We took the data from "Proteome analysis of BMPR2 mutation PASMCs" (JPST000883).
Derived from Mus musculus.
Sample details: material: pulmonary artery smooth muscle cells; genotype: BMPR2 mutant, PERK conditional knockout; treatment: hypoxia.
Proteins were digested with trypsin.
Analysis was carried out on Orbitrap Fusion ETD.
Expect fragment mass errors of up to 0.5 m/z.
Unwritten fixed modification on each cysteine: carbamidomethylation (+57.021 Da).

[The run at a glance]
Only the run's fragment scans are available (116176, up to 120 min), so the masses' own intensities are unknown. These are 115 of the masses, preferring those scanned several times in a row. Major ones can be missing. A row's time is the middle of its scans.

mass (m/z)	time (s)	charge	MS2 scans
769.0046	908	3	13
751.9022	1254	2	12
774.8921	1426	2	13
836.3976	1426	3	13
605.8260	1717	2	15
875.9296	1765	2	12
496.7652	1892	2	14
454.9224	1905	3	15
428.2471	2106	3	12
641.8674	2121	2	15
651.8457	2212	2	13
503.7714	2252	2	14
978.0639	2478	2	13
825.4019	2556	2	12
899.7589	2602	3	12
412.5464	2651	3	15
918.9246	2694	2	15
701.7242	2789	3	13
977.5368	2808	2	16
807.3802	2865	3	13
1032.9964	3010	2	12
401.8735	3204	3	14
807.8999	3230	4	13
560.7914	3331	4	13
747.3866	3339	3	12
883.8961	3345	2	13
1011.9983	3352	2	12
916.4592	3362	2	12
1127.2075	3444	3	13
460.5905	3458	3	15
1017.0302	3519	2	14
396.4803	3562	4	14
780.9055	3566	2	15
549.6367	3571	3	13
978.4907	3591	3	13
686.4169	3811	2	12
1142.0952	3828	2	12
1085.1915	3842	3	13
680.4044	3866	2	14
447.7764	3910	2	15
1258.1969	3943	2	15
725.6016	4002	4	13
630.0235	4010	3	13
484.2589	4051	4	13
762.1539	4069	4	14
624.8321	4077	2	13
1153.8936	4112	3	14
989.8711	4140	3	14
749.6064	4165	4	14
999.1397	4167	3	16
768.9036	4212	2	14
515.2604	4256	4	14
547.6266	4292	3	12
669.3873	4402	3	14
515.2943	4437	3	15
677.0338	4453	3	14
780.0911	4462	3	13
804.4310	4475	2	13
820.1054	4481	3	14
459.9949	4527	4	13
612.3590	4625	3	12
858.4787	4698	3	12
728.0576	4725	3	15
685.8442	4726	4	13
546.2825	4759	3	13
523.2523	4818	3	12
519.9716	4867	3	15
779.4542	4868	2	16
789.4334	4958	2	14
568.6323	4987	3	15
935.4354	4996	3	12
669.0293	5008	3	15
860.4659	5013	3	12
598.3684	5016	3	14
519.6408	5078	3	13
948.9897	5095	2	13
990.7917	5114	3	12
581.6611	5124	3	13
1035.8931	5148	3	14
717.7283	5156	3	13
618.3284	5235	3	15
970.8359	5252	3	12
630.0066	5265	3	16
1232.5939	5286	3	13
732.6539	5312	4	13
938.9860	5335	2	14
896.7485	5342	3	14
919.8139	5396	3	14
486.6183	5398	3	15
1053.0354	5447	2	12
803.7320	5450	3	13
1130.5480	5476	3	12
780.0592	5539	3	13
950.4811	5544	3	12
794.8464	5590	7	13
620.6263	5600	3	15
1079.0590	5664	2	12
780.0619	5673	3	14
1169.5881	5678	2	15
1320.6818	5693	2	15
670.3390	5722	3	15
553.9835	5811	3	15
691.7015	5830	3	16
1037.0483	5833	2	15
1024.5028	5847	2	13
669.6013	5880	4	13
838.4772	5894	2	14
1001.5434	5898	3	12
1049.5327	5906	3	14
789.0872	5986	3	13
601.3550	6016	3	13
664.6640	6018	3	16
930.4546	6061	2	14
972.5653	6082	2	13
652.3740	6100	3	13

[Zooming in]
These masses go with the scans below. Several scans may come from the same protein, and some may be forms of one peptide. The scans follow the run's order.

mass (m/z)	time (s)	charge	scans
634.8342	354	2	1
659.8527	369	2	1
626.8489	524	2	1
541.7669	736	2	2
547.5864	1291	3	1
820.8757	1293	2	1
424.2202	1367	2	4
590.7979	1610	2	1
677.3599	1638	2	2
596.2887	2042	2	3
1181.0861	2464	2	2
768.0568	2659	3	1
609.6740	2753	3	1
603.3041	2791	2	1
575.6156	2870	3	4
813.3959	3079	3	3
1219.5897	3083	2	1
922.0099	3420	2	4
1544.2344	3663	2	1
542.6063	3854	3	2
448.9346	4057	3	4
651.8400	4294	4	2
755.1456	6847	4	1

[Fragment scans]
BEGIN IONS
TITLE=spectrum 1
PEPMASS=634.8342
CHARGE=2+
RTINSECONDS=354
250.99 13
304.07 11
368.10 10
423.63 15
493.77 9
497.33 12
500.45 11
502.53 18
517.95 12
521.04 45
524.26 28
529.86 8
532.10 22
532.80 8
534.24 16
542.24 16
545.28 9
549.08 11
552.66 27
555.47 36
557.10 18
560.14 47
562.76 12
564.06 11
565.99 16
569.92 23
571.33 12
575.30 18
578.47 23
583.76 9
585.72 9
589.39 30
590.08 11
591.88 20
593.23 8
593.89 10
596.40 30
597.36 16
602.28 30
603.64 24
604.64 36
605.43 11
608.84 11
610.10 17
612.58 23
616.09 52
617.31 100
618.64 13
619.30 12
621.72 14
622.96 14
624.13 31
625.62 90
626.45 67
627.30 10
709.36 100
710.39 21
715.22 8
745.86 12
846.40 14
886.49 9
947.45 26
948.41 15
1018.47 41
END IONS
Leading candidate: LHATHPAGTAHR (confidence 99%)
From: Transmembrane protein 132A (Tmem132a, Q922P8)
Peak identities: 250.99 b2, 304.07 b3-18, 524.26 y5-17, 542.24 b5-18, 560.14 b5, 578.47 y11^2+, 625.62 precursor-18^2+, 709.36 y7, 846.40 y8, 886.49 b9, 947.45 y9, 948.41 y9 isotope, 1018.47 y10

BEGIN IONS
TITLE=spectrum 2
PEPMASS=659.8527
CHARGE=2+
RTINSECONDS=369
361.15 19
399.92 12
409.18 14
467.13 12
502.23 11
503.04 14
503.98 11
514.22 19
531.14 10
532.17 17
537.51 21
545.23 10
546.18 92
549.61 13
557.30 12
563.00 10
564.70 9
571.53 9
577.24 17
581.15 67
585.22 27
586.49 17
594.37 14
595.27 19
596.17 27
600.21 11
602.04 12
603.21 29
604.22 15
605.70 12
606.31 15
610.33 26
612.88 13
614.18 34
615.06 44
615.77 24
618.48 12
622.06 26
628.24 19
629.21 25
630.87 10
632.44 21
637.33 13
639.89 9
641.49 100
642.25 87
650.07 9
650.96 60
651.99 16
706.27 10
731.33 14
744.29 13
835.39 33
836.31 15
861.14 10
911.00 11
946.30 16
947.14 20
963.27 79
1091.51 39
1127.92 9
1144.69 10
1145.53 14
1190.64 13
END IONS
Leading candidate: KVKQEESESVR (confidence 99%)
From: Platelet-activating factor acetylhydrolase (Pla2g7, Q60963)
Peak identities: 361.15 y3, 546.18 y9^2+, 577.24 y5, 595.27 b5-18, 650.96 precursor-18^2+, 706.27 y6, 835.39 y7, 836.31 y7 isotope, 963.27 y8, 1091.51 y9, 1144.69 b10, 1190.64 y10

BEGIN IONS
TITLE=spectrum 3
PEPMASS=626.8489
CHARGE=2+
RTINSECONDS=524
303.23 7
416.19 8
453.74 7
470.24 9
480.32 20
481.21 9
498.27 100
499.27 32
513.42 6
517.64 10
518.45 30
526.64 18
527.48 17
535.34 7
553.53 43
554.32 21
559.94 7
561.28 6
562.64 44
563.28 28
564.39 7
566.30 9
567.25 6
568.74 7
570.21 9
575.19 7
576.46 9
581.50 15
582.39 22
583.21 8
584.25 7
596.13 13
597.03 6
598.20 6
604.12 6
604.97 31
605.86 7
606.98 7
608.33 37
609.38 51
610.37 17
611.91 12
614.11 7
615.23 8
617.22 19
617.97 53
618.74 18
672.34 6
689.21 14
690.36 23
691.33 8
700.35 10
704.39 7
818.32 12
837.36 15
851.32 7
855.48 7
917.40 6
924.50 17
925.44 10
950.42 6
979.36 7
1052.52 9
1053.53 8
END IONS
Leading candidate: TVQSFHHLRK (confidence 99%)
From: Sterol-4-alpha-carboxylate 3-dehydrogenase, decarboxylating (Nsdhl, Q9R1J0)
Peak identities: 303.23 y2, 553.53 y4, 563.28 b5, 564.39 b5 isotope, 576.46 y9^2+, 617.97 precursor-18^2+, 690.36 y5, 691.33 y5 isotope, 700.35 b6, 837.36 b7, 924.50 y7, 925.44 y7 isotope, 950.42 b8, 1052.52 y8, 1053.53 y8 isotope

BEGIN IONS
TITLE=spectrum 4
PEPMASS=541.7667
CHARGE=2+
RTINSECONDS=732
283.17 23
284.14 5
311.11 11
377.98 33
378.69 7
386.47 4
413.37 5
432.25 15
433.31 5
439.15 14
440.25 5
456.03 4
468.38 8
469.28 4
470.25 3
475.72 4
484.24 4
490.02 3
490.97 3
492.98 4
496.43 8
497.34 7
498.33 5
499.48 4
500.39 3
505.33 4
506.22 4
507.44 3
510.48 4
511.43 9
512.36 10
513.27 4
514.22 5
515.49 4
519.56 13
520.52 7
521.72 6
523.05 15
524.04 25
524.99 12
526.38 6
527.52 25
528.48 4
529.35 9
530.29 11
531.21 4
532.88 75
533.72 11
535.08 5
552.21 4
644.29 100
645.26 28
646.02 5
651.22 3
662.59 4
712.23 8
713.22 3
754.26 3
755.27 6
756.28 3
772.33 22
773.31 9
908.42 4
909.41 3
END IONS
Leading candidate: FYQPDKER (confidence 98%)
From: Platelet-activating factor acetylhydrolase (Pla2g7, Q60963)
Peak identities: 283.17 a2, 311.11 b2, 432.25 y3, 433.31 y3 isotope, 439.15 b3, 440.25 b3 isotope, 530.29 y4-17, 531.21 y4-17 isotope, 532.88 precursor-18^2+, 644.29 y5, 645.26 y5 isotope, 651.22 b5, 772.33 y6, 773.31 y6 isotope, 908.42 b7

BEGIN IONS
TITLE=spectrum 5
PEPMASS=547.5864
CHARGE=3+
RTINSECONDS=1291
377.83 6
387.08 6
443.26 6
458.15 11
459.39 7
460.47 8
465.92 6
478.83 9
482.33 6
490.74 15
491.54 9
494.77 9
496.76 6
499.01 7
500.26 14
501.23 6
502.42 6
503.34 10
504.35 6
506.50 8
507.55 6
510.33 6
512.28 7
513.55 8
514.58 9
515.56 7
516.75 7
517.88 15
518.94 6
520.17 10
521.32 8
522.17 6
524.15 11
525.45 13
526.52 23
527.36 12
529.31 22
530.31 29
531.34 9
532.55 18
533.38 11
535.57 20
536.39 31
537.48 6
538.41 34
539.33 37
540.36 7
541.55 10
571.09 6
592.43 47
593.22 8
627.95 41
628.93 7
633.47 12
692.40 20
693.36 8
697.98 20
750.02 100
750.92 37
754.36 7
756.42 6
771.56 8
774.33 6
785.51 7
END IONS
Leading candidate: AADEALNAMPSNGSHR (confidence 99%)
From: Stromal interaction molecule 1 (Stim1, P70302)
Peak identities: 387.08 b4, 458.15 b5, 478.83 y9^2+, 592.43 y11^2+, 627.95 y12^2+, 692.40 y13^2+, 750.02 y14^2+, 754.36 y7, 756.42 b8

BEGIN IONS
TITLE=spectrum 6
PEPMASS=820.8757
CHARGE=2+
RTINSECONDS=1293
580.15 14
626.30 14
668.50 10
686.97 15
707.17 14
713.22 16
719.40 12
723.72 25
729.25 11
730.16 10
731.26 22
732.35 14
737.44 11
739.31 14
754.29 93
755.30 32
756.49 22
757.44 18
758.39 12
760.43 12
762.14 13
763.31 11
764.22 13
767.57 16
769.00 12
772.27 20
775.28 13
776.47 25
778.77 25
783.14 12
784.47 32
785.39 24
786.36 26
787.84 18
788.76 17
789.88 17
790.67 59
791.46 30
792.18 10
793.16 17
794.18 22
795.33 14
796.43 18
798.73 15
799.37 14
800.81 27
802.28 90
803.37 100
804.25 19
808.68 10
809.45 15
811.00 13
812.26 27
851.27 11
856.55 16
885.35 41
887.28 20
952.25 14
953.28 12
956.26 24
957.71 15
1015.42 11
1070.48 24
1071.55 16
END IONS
Leading candidate: AADEALNAMPSNGSHR (confidence 90%)
From: Stromal interaction molecule 1 (Stim1, P70302)
Peak identities: 739.31 b8-17, 754.29 y7, 755.30 y7 isotope, 885.35 y8, 887.28 b9, 956.26 y9, 1070.48 y10

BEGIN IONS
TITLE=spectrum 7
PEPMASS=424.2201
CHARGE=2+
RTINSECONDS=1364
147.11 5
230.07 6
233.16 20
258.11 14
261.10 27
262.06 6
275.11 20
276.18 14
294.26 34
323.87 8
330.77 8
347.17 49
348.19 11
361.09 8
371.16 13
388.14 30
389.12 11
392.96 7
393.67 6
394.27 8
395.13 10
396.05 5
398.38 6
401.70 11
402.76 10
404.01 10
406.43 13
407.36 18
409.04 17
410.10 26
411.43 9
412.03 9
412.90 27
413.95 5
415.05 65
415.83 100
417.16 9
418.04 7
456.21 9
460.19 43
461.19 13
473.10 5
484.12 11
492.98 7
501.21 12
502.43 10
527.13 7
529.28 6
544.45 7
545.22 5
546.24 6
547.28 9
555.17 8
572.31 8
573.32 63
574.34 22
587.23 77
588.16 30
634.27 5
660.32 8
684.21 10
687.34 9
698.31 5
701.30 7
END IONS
Leading candidate: CNLLAEK (confidence 95%)
From: Alpha-2-HS-glycoprotein (AHSG, P12763, Bos taurus), a common contaminant
Peak identities: 147.11 y1, 258.11 b2-17 or y2-18, 275.11 b2, 347.17 y3, 371.16 b3-17, 388.14 b3, 389.12 b3 isotope, 415.05 precursor-18^2+, 460.19 y4, 461.19 y4 isotope, 501.21 b4, 572.31 b5, 573.32 y5, 574.34 y5 isotope, 687.34 y6, 701.30 b6

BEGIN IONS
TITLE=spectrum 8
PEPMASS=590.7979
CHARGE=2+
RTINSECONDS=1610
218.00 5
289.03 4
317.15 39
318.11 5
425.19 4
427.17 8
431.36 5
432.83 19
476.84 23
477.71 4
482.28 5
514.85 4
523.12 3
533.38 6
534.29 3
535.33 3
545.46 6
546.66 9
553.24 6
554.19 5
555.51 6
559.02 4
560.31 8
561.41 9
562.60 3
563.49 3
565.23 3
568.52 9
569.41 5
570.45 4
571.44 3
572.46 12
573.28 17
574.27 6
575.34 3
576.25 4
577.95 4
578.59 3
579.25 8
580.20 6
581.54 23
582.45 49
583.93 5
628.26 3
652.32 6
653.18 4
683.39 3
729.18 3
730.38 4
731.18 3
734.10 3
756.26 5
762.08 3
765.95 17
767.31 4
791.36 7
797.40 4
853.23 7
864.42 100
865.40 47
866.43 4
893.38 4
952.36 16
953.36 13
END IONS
Leading candidate: CGVPDVQHLR (confidence 99%)
From: Macrophage metalloelastase (Mmp12, P34960)
Peak identities: 218.00 b2, 289.03 a3, 317.15 b3, 425.19 y3, 432.83 y7^2+, 535.33 y4-18, 553.24 y4, 581.54 precursor-18^2+, 628.26 b6, 652.32 y5, 653.18 y5 isotope, 756.26 b7, 767.31 y6, 864.42 y7, 865.40 y7 isotope, 893.38 b8

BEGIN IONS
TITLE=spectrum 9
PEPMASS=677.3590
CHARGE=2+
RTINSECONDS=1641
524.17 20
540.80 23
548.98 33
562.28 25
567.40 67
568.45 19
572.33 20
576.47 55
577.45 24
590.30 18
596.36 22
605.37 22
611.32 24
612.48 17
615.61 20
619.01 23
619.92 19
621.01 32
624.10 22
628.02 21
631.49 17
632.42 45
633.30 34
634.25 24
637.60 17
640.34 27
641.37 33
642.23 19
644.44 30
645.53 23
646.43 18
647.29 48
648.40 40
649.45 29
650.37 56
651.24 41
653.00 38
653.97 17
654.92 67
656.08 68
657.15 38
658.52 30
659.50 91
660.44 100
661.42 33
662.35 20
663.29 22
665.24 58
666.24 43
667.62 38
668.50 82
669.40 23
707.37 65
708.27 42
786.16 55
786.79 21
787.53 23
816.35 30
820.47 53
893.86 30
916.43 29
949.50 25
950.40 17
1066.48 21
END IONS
Leading candidate: AMAMELGPHKIR (confidence 99%)
From: Carbonyl reductase [NADPH] 2 (Cbr2, P08074)
Peak identities: 540.80 y9^2+, 576.47 y10^2+, 632.42 y5-18, 647.29 b6, 650.37 y5, 668.50 precursor-18^2+, 707.37 y6, 820.47 y7, 949.50 y8, 950.40 y8 isotope, 1066.48 b10

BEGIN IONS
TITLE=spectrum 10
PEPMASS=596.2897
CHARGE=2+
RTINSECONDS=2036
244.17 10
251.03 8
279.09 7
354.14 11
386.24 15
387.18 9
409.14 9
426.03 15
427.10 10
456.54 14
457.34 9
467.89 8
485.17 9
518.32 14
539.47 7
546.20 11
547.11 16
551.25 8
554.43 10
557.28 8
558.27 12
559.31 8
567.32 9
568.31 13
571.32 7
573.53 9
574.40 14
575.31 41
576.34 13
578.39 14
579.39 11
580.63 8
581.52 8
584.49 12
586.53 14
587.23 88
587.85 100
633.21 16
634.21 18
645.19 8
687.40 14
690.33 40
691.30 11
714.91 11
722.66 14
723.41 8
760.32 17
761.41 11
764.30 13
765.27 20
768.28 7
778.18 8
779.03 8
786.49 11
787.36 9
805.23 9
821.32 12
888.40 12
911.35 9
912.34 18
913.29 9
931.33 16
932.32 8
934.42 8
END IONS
Leading candidate: QELMDPAYPK (confidence 95%)
From: Macrophage metalloelastase (Mmp12, P34960)
Peak identities: 244.17 y2, 354.14 b3-17, 467.89 y8^2+, 485.17 b4-17, 557.28 y5-18, 575.31 y5, 576.34 y5 isotope, 587.23 precursor-18^2+, 690.33 y6, 691.30 y6 isotope, 768.28 b7-17, 821.32 y7, 931.33 b8-17, 932.32 b8-17 isotope, 934.42 y8

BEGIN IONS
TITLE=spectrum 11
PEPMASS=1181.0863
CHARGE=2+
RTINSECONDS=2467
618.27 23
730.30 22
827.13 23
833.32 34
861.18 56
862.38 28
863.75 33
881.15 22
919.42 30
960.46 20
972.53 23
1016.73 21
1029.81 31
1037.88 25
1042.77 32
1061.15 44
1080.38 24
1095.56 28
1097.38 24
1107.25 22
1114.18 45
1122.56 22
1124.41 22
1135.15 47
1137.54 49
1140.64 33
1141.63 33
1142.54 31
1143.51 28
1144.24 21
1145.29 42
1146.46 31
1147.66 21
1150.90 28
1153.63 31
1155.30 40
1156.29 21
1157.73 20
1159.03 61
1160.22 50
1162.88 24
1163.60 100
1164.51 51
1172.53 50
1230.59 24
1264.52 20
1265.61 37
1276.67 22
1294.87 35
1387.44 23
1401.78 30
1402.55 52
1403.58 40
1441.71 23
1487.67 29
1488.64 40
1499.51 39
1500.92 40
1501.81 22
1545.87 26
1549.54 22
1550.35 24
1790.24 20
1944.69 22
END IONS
Leading candidate: LGQYRNEVHTMLGQSTEEIR (confidence 99%)
From: Apolipoprotein E (Apoe, P08226)
Peak identities: 618.27 b5, 833.32 a7, 861.18 b7, 919.42 y8, 960.46 b8, 1080.38 b9-17, 1097.38 b9, 1124.41 y19^2+, 1163.60 y10, 1164.51 y10 isotope, 1264.52 y11, 1401.78 y12, 1499.51 b13, 1500.92 y13, 1501.81 y13 isotope, 1944.69 b17

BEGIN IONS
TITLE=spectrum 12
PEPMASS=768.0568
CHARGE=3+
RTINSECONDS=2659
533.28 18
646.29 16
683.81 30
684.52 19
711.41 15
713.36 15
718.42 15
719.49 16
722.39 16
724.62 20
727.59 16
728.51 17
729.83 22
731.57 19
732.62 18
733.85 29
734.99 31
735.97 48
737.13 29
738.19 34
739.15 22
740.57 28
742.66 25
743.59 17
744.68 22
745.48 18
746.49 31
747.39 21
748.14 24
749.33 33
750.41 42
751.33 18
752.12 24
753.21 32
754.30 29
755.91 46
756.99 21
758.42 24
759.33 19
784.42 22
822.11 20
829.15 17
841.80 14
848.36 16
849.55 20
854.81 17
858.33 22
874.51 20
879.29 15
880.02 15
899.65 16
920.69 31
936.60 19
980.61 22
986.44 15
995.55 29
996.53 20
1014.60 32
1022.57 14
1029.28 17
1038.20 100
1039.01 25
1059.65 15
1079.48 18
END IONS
Leading candidate: VKDSDDVPMVLVGNKCDLAAR (confidence 65%); or something unlisted (confidence 35%)
From: GTPase HRas (Hras, Q61411), if the peptide is right
Peak identities: 822.11 y15^2+, 980.61 y18^2+, 1029.28 b19^2+ or y19-18^2+, 1038.20 y19^2+

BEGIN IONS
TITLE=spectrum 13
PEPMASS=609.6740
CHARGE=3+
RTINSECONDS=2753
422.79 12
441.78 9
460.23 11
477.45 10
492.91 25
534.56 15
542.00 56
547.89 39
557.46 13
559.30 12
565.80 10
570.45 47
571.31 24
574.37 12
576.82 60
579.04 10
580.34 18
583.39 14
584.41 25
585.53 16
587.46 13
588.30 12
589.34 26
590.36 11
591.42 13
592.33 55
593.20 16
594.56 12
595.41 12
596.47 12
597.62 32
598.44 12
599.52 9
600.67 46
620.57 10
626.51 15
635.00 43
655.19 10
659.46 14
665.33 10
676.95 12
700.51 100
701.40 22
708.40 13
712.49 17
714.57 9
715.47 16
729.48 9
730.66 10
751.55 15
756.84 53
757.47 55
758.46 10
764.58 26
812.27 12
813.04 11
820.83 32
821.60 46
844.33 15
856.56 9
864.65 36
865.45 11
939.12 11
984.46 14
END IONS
Leading candidate: VSQLMEWANKRPVIR (confidence 99%)
From: Dolichyl-diphosphooligosaccharide--protein glycosyltransferase subunit MAGT1 (Magt1, Q9CQY5)
Peak identities: 441.78 y7^2+, 477.45 y8^2+, 547.89 y13^3+, 559.30 b5, 570.45 y9^2+, 576.82 y14^3+, 594.56 b10^2+, 635.00 y10^2+, 700.51 y11^2+, 756.84 y12^2+, 820.83 y13^2+, 864.65 y14^2+

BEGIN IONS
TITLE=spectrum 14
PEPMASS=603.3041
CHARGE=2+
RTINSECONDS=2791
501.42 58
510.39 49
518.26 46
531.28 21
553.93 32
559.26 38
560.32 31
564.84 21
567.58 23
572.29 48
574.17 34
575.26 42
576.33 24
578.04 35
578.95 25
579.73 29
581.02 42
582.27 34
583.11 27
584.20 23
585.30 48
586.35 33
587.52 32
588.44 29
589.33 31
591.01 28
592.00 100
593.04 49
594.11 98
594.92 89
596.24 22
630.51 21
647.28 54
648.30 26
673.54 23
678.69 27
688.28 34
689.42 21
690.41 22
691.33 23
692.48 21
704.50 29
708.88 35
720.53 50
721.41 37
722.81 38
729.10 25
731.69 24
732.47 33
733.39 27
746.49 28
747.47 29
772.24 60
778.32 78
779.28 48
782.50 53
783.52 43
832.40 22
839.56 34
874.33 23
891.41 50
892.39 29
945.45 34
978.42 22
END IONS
Compared with scan 13, this peptide measures about 621.41 Da lighter. Shared peaks include that scan's b5. Shifted by that mass, divided by the ion's charge: that scan's y13^2+ to 510.39 (y8^2+ here), y14^2+ to 553.93 (y9^2+ here).
Leading candidate: VSQLMEWANK (confidence 99%)
From: Dolichyl-diphosphooligosaccharide--protein glycosyltransferase subunit MAGT1 (Magt1, Q9CQY5)
Peak identities: 510.39 y8^2+, 518.26 y4, 531.28 a5, 553.93 y9^2+, 559.26 b5, 594.11 precursor-18^2+, 647.28 y5, 648.30 y5 isotope, 688.28 b6, 778.32 y6, 779.28 y6 isotope, 874.33 b7, 891.41 y7, 892.39 y7 isotope, 945.45 b8

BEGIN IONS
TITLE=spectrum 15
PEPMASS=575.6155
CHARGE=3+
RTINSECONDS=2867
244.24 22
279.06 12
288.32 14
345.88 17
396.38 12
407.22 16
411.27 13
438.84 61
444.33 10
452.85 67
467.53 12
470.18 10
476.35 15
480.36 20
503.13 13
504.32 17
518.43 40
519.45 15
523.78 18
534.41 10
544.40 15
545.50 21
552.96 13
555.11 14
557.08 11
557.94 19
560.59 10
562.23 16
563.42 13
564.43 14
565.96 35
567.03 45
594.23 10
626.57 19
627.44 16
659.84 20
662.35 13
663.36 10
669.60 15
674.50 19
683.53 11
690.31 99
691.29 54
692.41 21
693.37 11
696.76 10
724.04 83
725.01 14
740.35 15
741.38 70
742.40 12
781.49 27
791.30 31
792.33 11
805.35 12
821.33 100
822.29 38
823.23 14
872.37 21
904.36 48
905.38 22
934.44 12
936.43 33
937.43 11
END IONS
Compared with scan 10, this peptide measures about 533.26 Da heavier. The peaks in common include scan 10's y2, y6, y7 and y8.
Leading candidate: YDVRQELMDPAYPK (confidence 99%)
From: Macrophage metalloelastase (Mmp12, P34960)
Peak identities: 244.24 y2, 279.06 b2, 396.38 b6^2+, 407.22 y3, 411.27 y7^2+, 452.85 b7^2+, 518.43 b8^2+, 659.84 b11^2+, 662.35 b5, 674.50 y11^2+, 690.31 y6, 691.29 y6 isotope, 724.04 y12^2+, 741.38 b12^2+, 791.30 b6, 792.33 b6 isotope, 821.33 y7, 822.29 y7 isotope, 904.36 b7, 905.38 b7 isotope, 934.44 y8

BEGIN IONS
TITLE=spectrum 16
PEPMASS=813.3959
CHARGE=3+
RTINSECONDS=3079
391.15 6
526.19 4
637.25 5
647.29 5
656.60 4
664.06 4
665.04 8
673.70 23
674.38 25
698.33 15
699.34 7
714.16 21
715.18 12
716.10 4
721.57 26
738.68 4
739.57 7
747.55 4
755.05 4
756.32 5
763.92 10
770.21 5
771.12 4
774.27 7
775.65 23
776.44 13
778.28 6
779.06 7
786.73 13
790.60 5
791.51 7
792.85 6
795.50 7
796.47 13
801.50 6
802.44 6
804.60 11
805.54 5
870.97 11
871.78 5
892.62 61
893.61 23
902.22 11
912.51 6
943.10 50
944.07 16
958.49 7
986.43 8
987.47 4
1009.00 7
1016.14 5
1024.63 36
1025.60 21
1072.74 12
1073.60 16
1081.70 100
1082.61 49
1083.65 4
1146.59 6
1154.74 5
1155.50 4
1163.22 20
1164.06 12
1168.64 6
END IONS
Leading candidate: IYNYTPDMKREDVDYIFQK (confidence 99%)
From: Macrophage metalloelastase (Mmp12, P34960)
Peak identities: 391.15 b3, 637.25 b5-18, 698.33 y5, 699.34 y5 isotope, 763.92 b12^2+, 786.73 y12^2+, 795.50 y6-18, 796.47 y6-17, 804.60 b13-18^2+, 870.97 b14^2+, 892.62 y14^2+, 912.51 y7, 943.10 y15^2+, 1009.00 b16^2+, 1024.63 y16^2+, 1072.74 y17-18^2+, 1073.60 b17-18^2+, 1081.70 y17^2+, 1146.59 b18^2+, 1163.22 y18^2+

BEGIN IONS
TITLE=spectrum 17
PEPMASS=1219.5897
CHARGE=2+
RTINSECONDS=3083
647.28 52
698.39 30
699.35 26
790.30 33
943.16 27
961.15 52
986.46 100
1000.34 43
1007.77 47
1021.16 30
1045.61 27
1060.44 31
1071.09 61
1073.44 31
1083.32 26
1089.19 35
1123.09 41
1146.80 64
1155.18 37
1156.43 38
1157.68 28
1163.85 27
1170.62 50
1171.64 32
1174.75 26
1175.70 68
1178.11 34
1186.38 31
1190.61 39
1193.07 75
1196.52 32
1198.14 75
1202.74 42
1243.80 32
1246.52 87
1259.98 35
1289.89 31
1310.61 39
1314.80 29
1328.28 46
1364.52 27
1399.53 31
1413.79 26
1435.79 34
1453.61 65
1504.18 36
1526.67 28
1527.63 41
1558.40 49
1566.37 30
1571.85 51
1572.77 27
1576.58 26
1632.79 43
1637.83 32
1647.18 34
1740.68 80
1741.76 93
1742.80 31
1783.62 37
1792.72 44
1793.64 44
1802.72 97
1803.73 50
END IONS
Leading candidate: IYNYTPDMKREDVDYIFQK (confidence 90%)
From: Macrophage metalloelastase (Mmp12, P34960)
Peak identities: 698.39 y5, 943.16 y15^2+, 1156.43 y9, 1526.67 b12, 1571.85 y12, 1572.77 y12 isotope, 1740.68 b14, 1741.76 b14 isotope, 1783.62 y14

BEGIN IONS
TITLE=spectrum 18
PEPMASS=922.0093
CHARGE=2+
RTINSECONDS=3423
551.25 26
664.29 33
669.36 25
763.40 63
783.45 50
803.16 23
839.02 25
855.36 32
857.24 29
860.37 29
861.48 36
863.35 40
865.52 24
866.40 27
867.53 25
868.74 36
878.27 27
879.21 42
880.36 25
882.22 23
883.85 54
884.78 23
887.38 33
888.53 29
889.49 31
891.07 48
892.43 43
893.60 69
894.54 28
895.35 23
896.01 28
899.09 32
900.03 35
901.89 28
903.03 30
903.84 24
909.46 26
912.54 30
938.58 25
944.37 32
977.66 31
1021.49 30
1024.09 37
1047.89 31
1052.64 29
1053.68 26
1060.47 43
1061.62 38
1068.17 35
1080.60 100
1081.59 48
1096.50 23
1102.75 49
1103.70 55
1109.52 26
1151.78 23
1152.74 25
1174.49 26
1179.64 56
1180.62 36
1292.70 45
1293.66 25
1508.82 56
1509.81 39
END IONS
Leading candidate: IRVNSVNPTVVLTDMGK (confidence 99%)
From: Carbonyl reductase [NADPH] 2 (Cbr2, P08074)
Peak identities: 551.25 y5, 664.29 y6, 669.36 b6, 763.40 y7, 783.45 b7, 865.52 y16^2+, 1052.64 a10, 1060.47 y10, 1080.60 b10, 1081.59 b10 isotope, 1174.49 y11, 1179.64 b11, 1180.62 b11 isotope, 1292.70 b12, 1293.66 b12 isotope, 1508.82 b14, 1509.81 b14 isotope

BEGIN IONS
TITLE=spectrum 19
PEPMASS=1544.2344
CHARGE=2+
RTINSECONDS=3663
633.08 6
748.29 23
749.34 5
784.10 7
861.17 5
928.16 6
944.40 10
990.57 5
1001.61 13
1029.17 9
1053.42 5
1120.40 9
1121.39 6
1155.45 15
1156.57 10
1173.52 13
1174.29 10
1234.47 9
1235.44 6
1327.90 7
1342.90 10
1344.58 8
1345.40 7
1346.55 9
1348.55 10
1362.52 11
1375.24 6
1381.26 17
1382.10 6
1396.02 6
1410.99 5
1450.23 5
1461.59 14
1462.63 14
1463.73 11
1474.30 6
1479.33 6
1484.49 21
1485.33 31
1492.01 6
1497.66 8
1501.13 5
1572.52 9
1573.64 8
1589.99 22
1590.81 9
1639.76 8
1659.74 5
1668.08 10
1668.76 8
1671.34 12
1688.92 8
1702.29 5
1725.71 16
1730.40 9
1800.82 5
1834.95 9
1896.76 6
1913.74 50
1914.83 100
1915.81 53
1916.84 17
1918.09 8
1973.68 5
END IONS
Leading candidate: NLVSWESQTQPQVQVQDEEITEDDLR at M+1 (confidence 90%)
From: Syntaxin-7 (Stx7, O70439)
Peak identities: 748.29 y6, 749.34 y6 isotope, 944.40 b8, 990.57 y8, 1155.45 b10-18, 1173.52 b10, 1234.47 y10, 1235.44 y10 isotope, 1344.58 y11-18, 1345.40 y11-18 isotope, 1362.52 y11, 1461.59 y12, 1462.63 y12 isotope, 1497.66 b13, 1688.92 y14, 1834.95 b16-18, 1896.76 y16-17, 1913.74 y16

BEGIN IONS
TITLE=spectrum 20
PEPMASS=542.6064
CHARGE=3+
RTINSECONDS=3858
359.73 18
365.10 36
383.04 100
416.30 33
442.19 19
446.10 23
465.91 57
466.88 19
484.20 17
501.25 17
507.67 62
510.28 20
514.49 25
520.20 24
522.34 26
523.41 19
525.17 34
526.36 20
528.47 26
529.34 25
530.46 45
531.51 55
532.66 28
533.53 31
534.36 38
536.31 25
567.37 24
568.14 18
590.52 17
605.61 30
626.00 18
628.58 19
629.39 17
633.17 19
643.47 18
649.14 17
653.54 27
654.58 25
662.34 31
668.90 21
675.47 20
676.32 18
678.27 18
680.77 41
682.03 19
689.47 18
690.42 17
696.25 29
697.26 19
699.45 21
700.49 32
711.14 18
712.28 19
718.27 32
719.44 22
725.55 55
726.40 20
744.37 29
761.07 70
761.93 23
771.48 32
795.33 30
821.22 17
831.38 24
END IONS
Leading candidate: SASTSGGGILVDAGYLAS (confidence 90%)
From: Carbonyl reductase [NADPH] 2 (Cbr2, P08074)
Peak identities: 359.73 b9^2+, 416.30 b10^2+, 465.91 b11^2+, 510.28 y5, 668.90 b15^2+, 696.25 y7, 718.27 b9, 725.55 b16^2+, 761.07 b17^2+, 795.33 y8, 831.38 b10

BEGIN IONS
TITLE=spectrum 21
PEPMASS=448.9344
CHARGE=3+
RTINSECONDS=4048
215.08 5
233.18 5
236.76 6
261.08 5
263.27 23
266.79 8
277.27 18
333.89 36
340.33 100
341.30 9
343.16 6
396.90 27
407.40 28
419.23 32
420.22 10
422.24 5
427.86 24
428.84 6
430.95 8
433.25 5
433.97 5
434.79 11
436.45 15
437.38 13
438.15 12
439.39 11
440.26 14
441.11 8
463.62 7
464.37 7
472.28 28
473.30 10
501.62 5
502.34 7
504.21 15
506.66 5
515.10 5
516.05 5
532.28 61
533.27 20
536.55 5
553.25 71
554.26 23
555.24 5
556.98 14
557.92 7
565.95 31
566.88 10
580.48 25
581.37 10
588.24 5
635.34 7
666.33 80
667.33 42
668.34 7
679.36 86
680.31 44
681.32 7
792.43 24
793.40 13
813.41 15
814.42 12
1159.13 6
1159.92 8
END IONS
Leading candidate: TLQPLLFINSAK (confidence 99%)
From: Platelet-activating factor acetylhydrolase (Pla2g7, Q60963)
Peak identities: 215.08 b2, 266.79 y5^2+, 277.27 b5^2+, 333.89 b6^2+, 340.33 y6^2+, 343.16 b3, 396.90 y7^2+, 407.40 b7^2+, 419.23 y4, 420.22 y4 isotope, 422.24 b4-18, 440.26 b4, 532.28 y5, 533.27 y5 isotope, 553.25 b5, 554.26 b5 isotope, 556.98 y10-18^2+, 565.95 y10^2+, 666.33 b6, 667.33 b6 isotope, 679.36 y6, 680.31 y6 isotope, 792.43 y7, 793.40 y7 isotope, 813.41 b7

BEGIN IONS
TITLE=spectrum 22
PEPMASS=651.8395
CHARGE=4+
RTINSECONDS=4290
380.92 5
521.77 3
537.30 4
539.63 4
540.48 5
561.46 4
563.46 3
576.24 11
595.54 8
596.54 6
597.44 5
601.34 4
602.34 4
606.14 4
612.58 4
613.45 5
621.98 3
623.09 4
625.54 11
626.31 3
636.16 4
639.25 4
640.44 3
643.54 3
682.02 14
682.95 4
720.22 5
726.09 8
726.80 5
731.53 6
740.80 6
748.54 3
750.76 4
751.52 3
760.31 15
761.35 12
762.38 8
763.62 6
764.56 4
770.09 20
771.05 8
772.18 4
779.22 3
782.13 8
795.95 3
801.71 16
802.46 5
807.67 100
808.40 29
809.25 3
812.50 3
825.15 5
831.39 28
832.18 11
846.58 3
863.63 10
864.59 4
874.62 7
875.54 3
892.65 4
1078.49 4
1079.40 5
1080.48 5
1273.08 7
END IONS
Leading candidate: IALMGHSFGGATVLQALSEDQRFR (confidence 99%)
From: Platelet-activating factor acetylhydrolase (Pla2g7, Q60963)
Peak identities: 621.98 b13^2+, 625.54 y10^2+, 682.02 y11^2+, 726.09 y20^3+, 731.53 y12^2+, 770.09 y21^3+, 782.13 y13^2+, 807.67 y22^3+, 808.40 y14-18^2+, 831.39 y23^3+, 874.62 y16^2+

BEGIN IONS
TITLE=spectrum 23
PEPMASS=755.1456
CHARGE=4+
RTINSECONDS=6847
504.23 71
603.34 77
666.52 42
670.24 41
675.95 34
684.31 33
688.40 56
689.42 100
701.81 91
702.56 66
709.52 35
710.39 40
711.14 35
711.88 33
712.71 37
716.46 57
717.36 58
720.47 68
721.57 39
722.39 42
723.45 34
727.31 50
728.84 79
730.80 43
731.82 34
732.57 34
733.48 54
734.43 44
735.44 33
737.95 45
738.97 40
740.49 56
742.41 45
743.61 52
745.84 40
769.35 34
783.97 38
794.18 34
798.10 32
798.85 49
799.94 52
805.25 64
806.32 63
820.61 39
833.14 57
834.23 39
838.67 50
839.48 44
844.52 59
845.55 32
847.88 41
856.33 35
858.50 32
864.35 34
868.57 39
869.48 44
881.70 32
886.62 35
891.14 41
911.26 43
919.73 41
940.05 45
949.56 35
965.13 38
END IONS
Leading candidate: VVHAVEVALATFNAESN(+0.98)GSYLQLVEISR (confidence 75%); or VVHAVEVALATFN(+0.98)AESNGSYLQLVEISR (confidence 5%); or something unlisted (confidence 20%)
From: Alpha-2-HS-glycoprotein (AHSG, P12763, Bos taurus), a common contaminant, if the peptide is right
Peak identities (best match): 504.23 y4, 603.34 y5, 711.88 b14^2+, 716.46 y6, 844.52 y7, 845.55 y7 isotope, 891.14 y16^2+, 949.56 b19^2+

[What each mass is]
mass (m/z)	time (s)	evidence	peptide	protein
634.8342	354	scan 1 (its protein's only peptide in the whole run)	LHATHPAGTAHR	Tmem132a (rests on one peptide)
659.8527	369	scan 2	KVKQEESESVR	Pla2g7
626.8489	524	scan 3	TVQSFHHLRK	Nsdhl
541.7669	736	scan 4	FYQPDKER	Pla2g7
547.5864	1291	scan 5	AADEALNAMPSNGSHR	Stim1
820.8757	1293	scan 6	AADEALNAMPSNGSHR	Stim1
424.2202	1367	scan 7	CNLLAEK	AHSG of Bos taurus, a contaminant
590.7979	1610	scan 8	CGVPDVQHLR	Mmp12
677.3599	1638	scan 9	AMAMELGPHKIR	Cbr2
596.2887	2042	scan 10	QELMDPAYPK	Mmp12
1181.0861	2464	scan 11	LGQYRNEVHTMLGQSTEEIR	Apoe
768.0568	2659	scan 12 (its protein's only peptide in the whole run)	VKDSDDVPMVLVGNKCDLAAR (uncertain)	Hras, if the peptide is right (rests on one peptide)
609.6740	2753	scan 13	VSQLMEWANKRPVIR	Magt1
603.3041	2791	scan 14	VSQLMEWANK	Magt1
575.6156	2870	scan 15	YDVRQELMDPAYPK	Mmp12
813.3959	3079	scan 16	IYNYTPDMKREDVDYIFQK	Mmp12
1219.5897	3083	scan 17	IYNYTPDMKREDVDYIFQK	Mmp12
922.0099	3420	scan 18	IRVNSVNPTVVLTDMGK	Cbr2
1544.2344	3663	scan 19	NLVSWESQTQPQVQVQDEEITEDDLR at M+1	Stx7
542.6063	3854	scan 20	SASTSGGGILVDAGYLAS	Cbr2
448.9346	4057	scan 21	TLQPLLFINSAK	Pla2g7
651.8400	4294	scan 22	IALMGHSFGGATVLQALSEDQRFR	Pla2g7
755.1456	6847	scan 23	VVHAVEVALATFNAESN(+0.98)GSYLQLVEISR (uncertain)	AHSG of Bos taurus, a contaminant, if the peptide is right

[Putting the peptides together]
- Scans 2, 4, 21 and 22: 4 peptides of Platelet-activating factor acetylhydrolase (Pla2g7, Q60963). These scans cover residues 207-217, 266-289, 309-320 and 333-340 of its 440 residues.
- Scans 8, 10, 15, 16 and 17: 4 peptides of Macrophage metalloelastase (Mmp12, P34960). These scans cover residues 96-105, 122-140 and 407-420 of its 473 residues.
- Scans 9, 18 and 20: 3 peptides of Carbonyl reductase [NADPH] 2 (Cbr2, P08074). These scans cover residues 162-188 and 227-244 of its 244 residues.
- Scans 13 and 14: 2 peptides of Dolichyl-diphosphooligosaccharide--protein glycosyltransferase subunit MAGT1 (Magt1, Q9CQY5). These scans cover residues 41-55 of its 335 residues.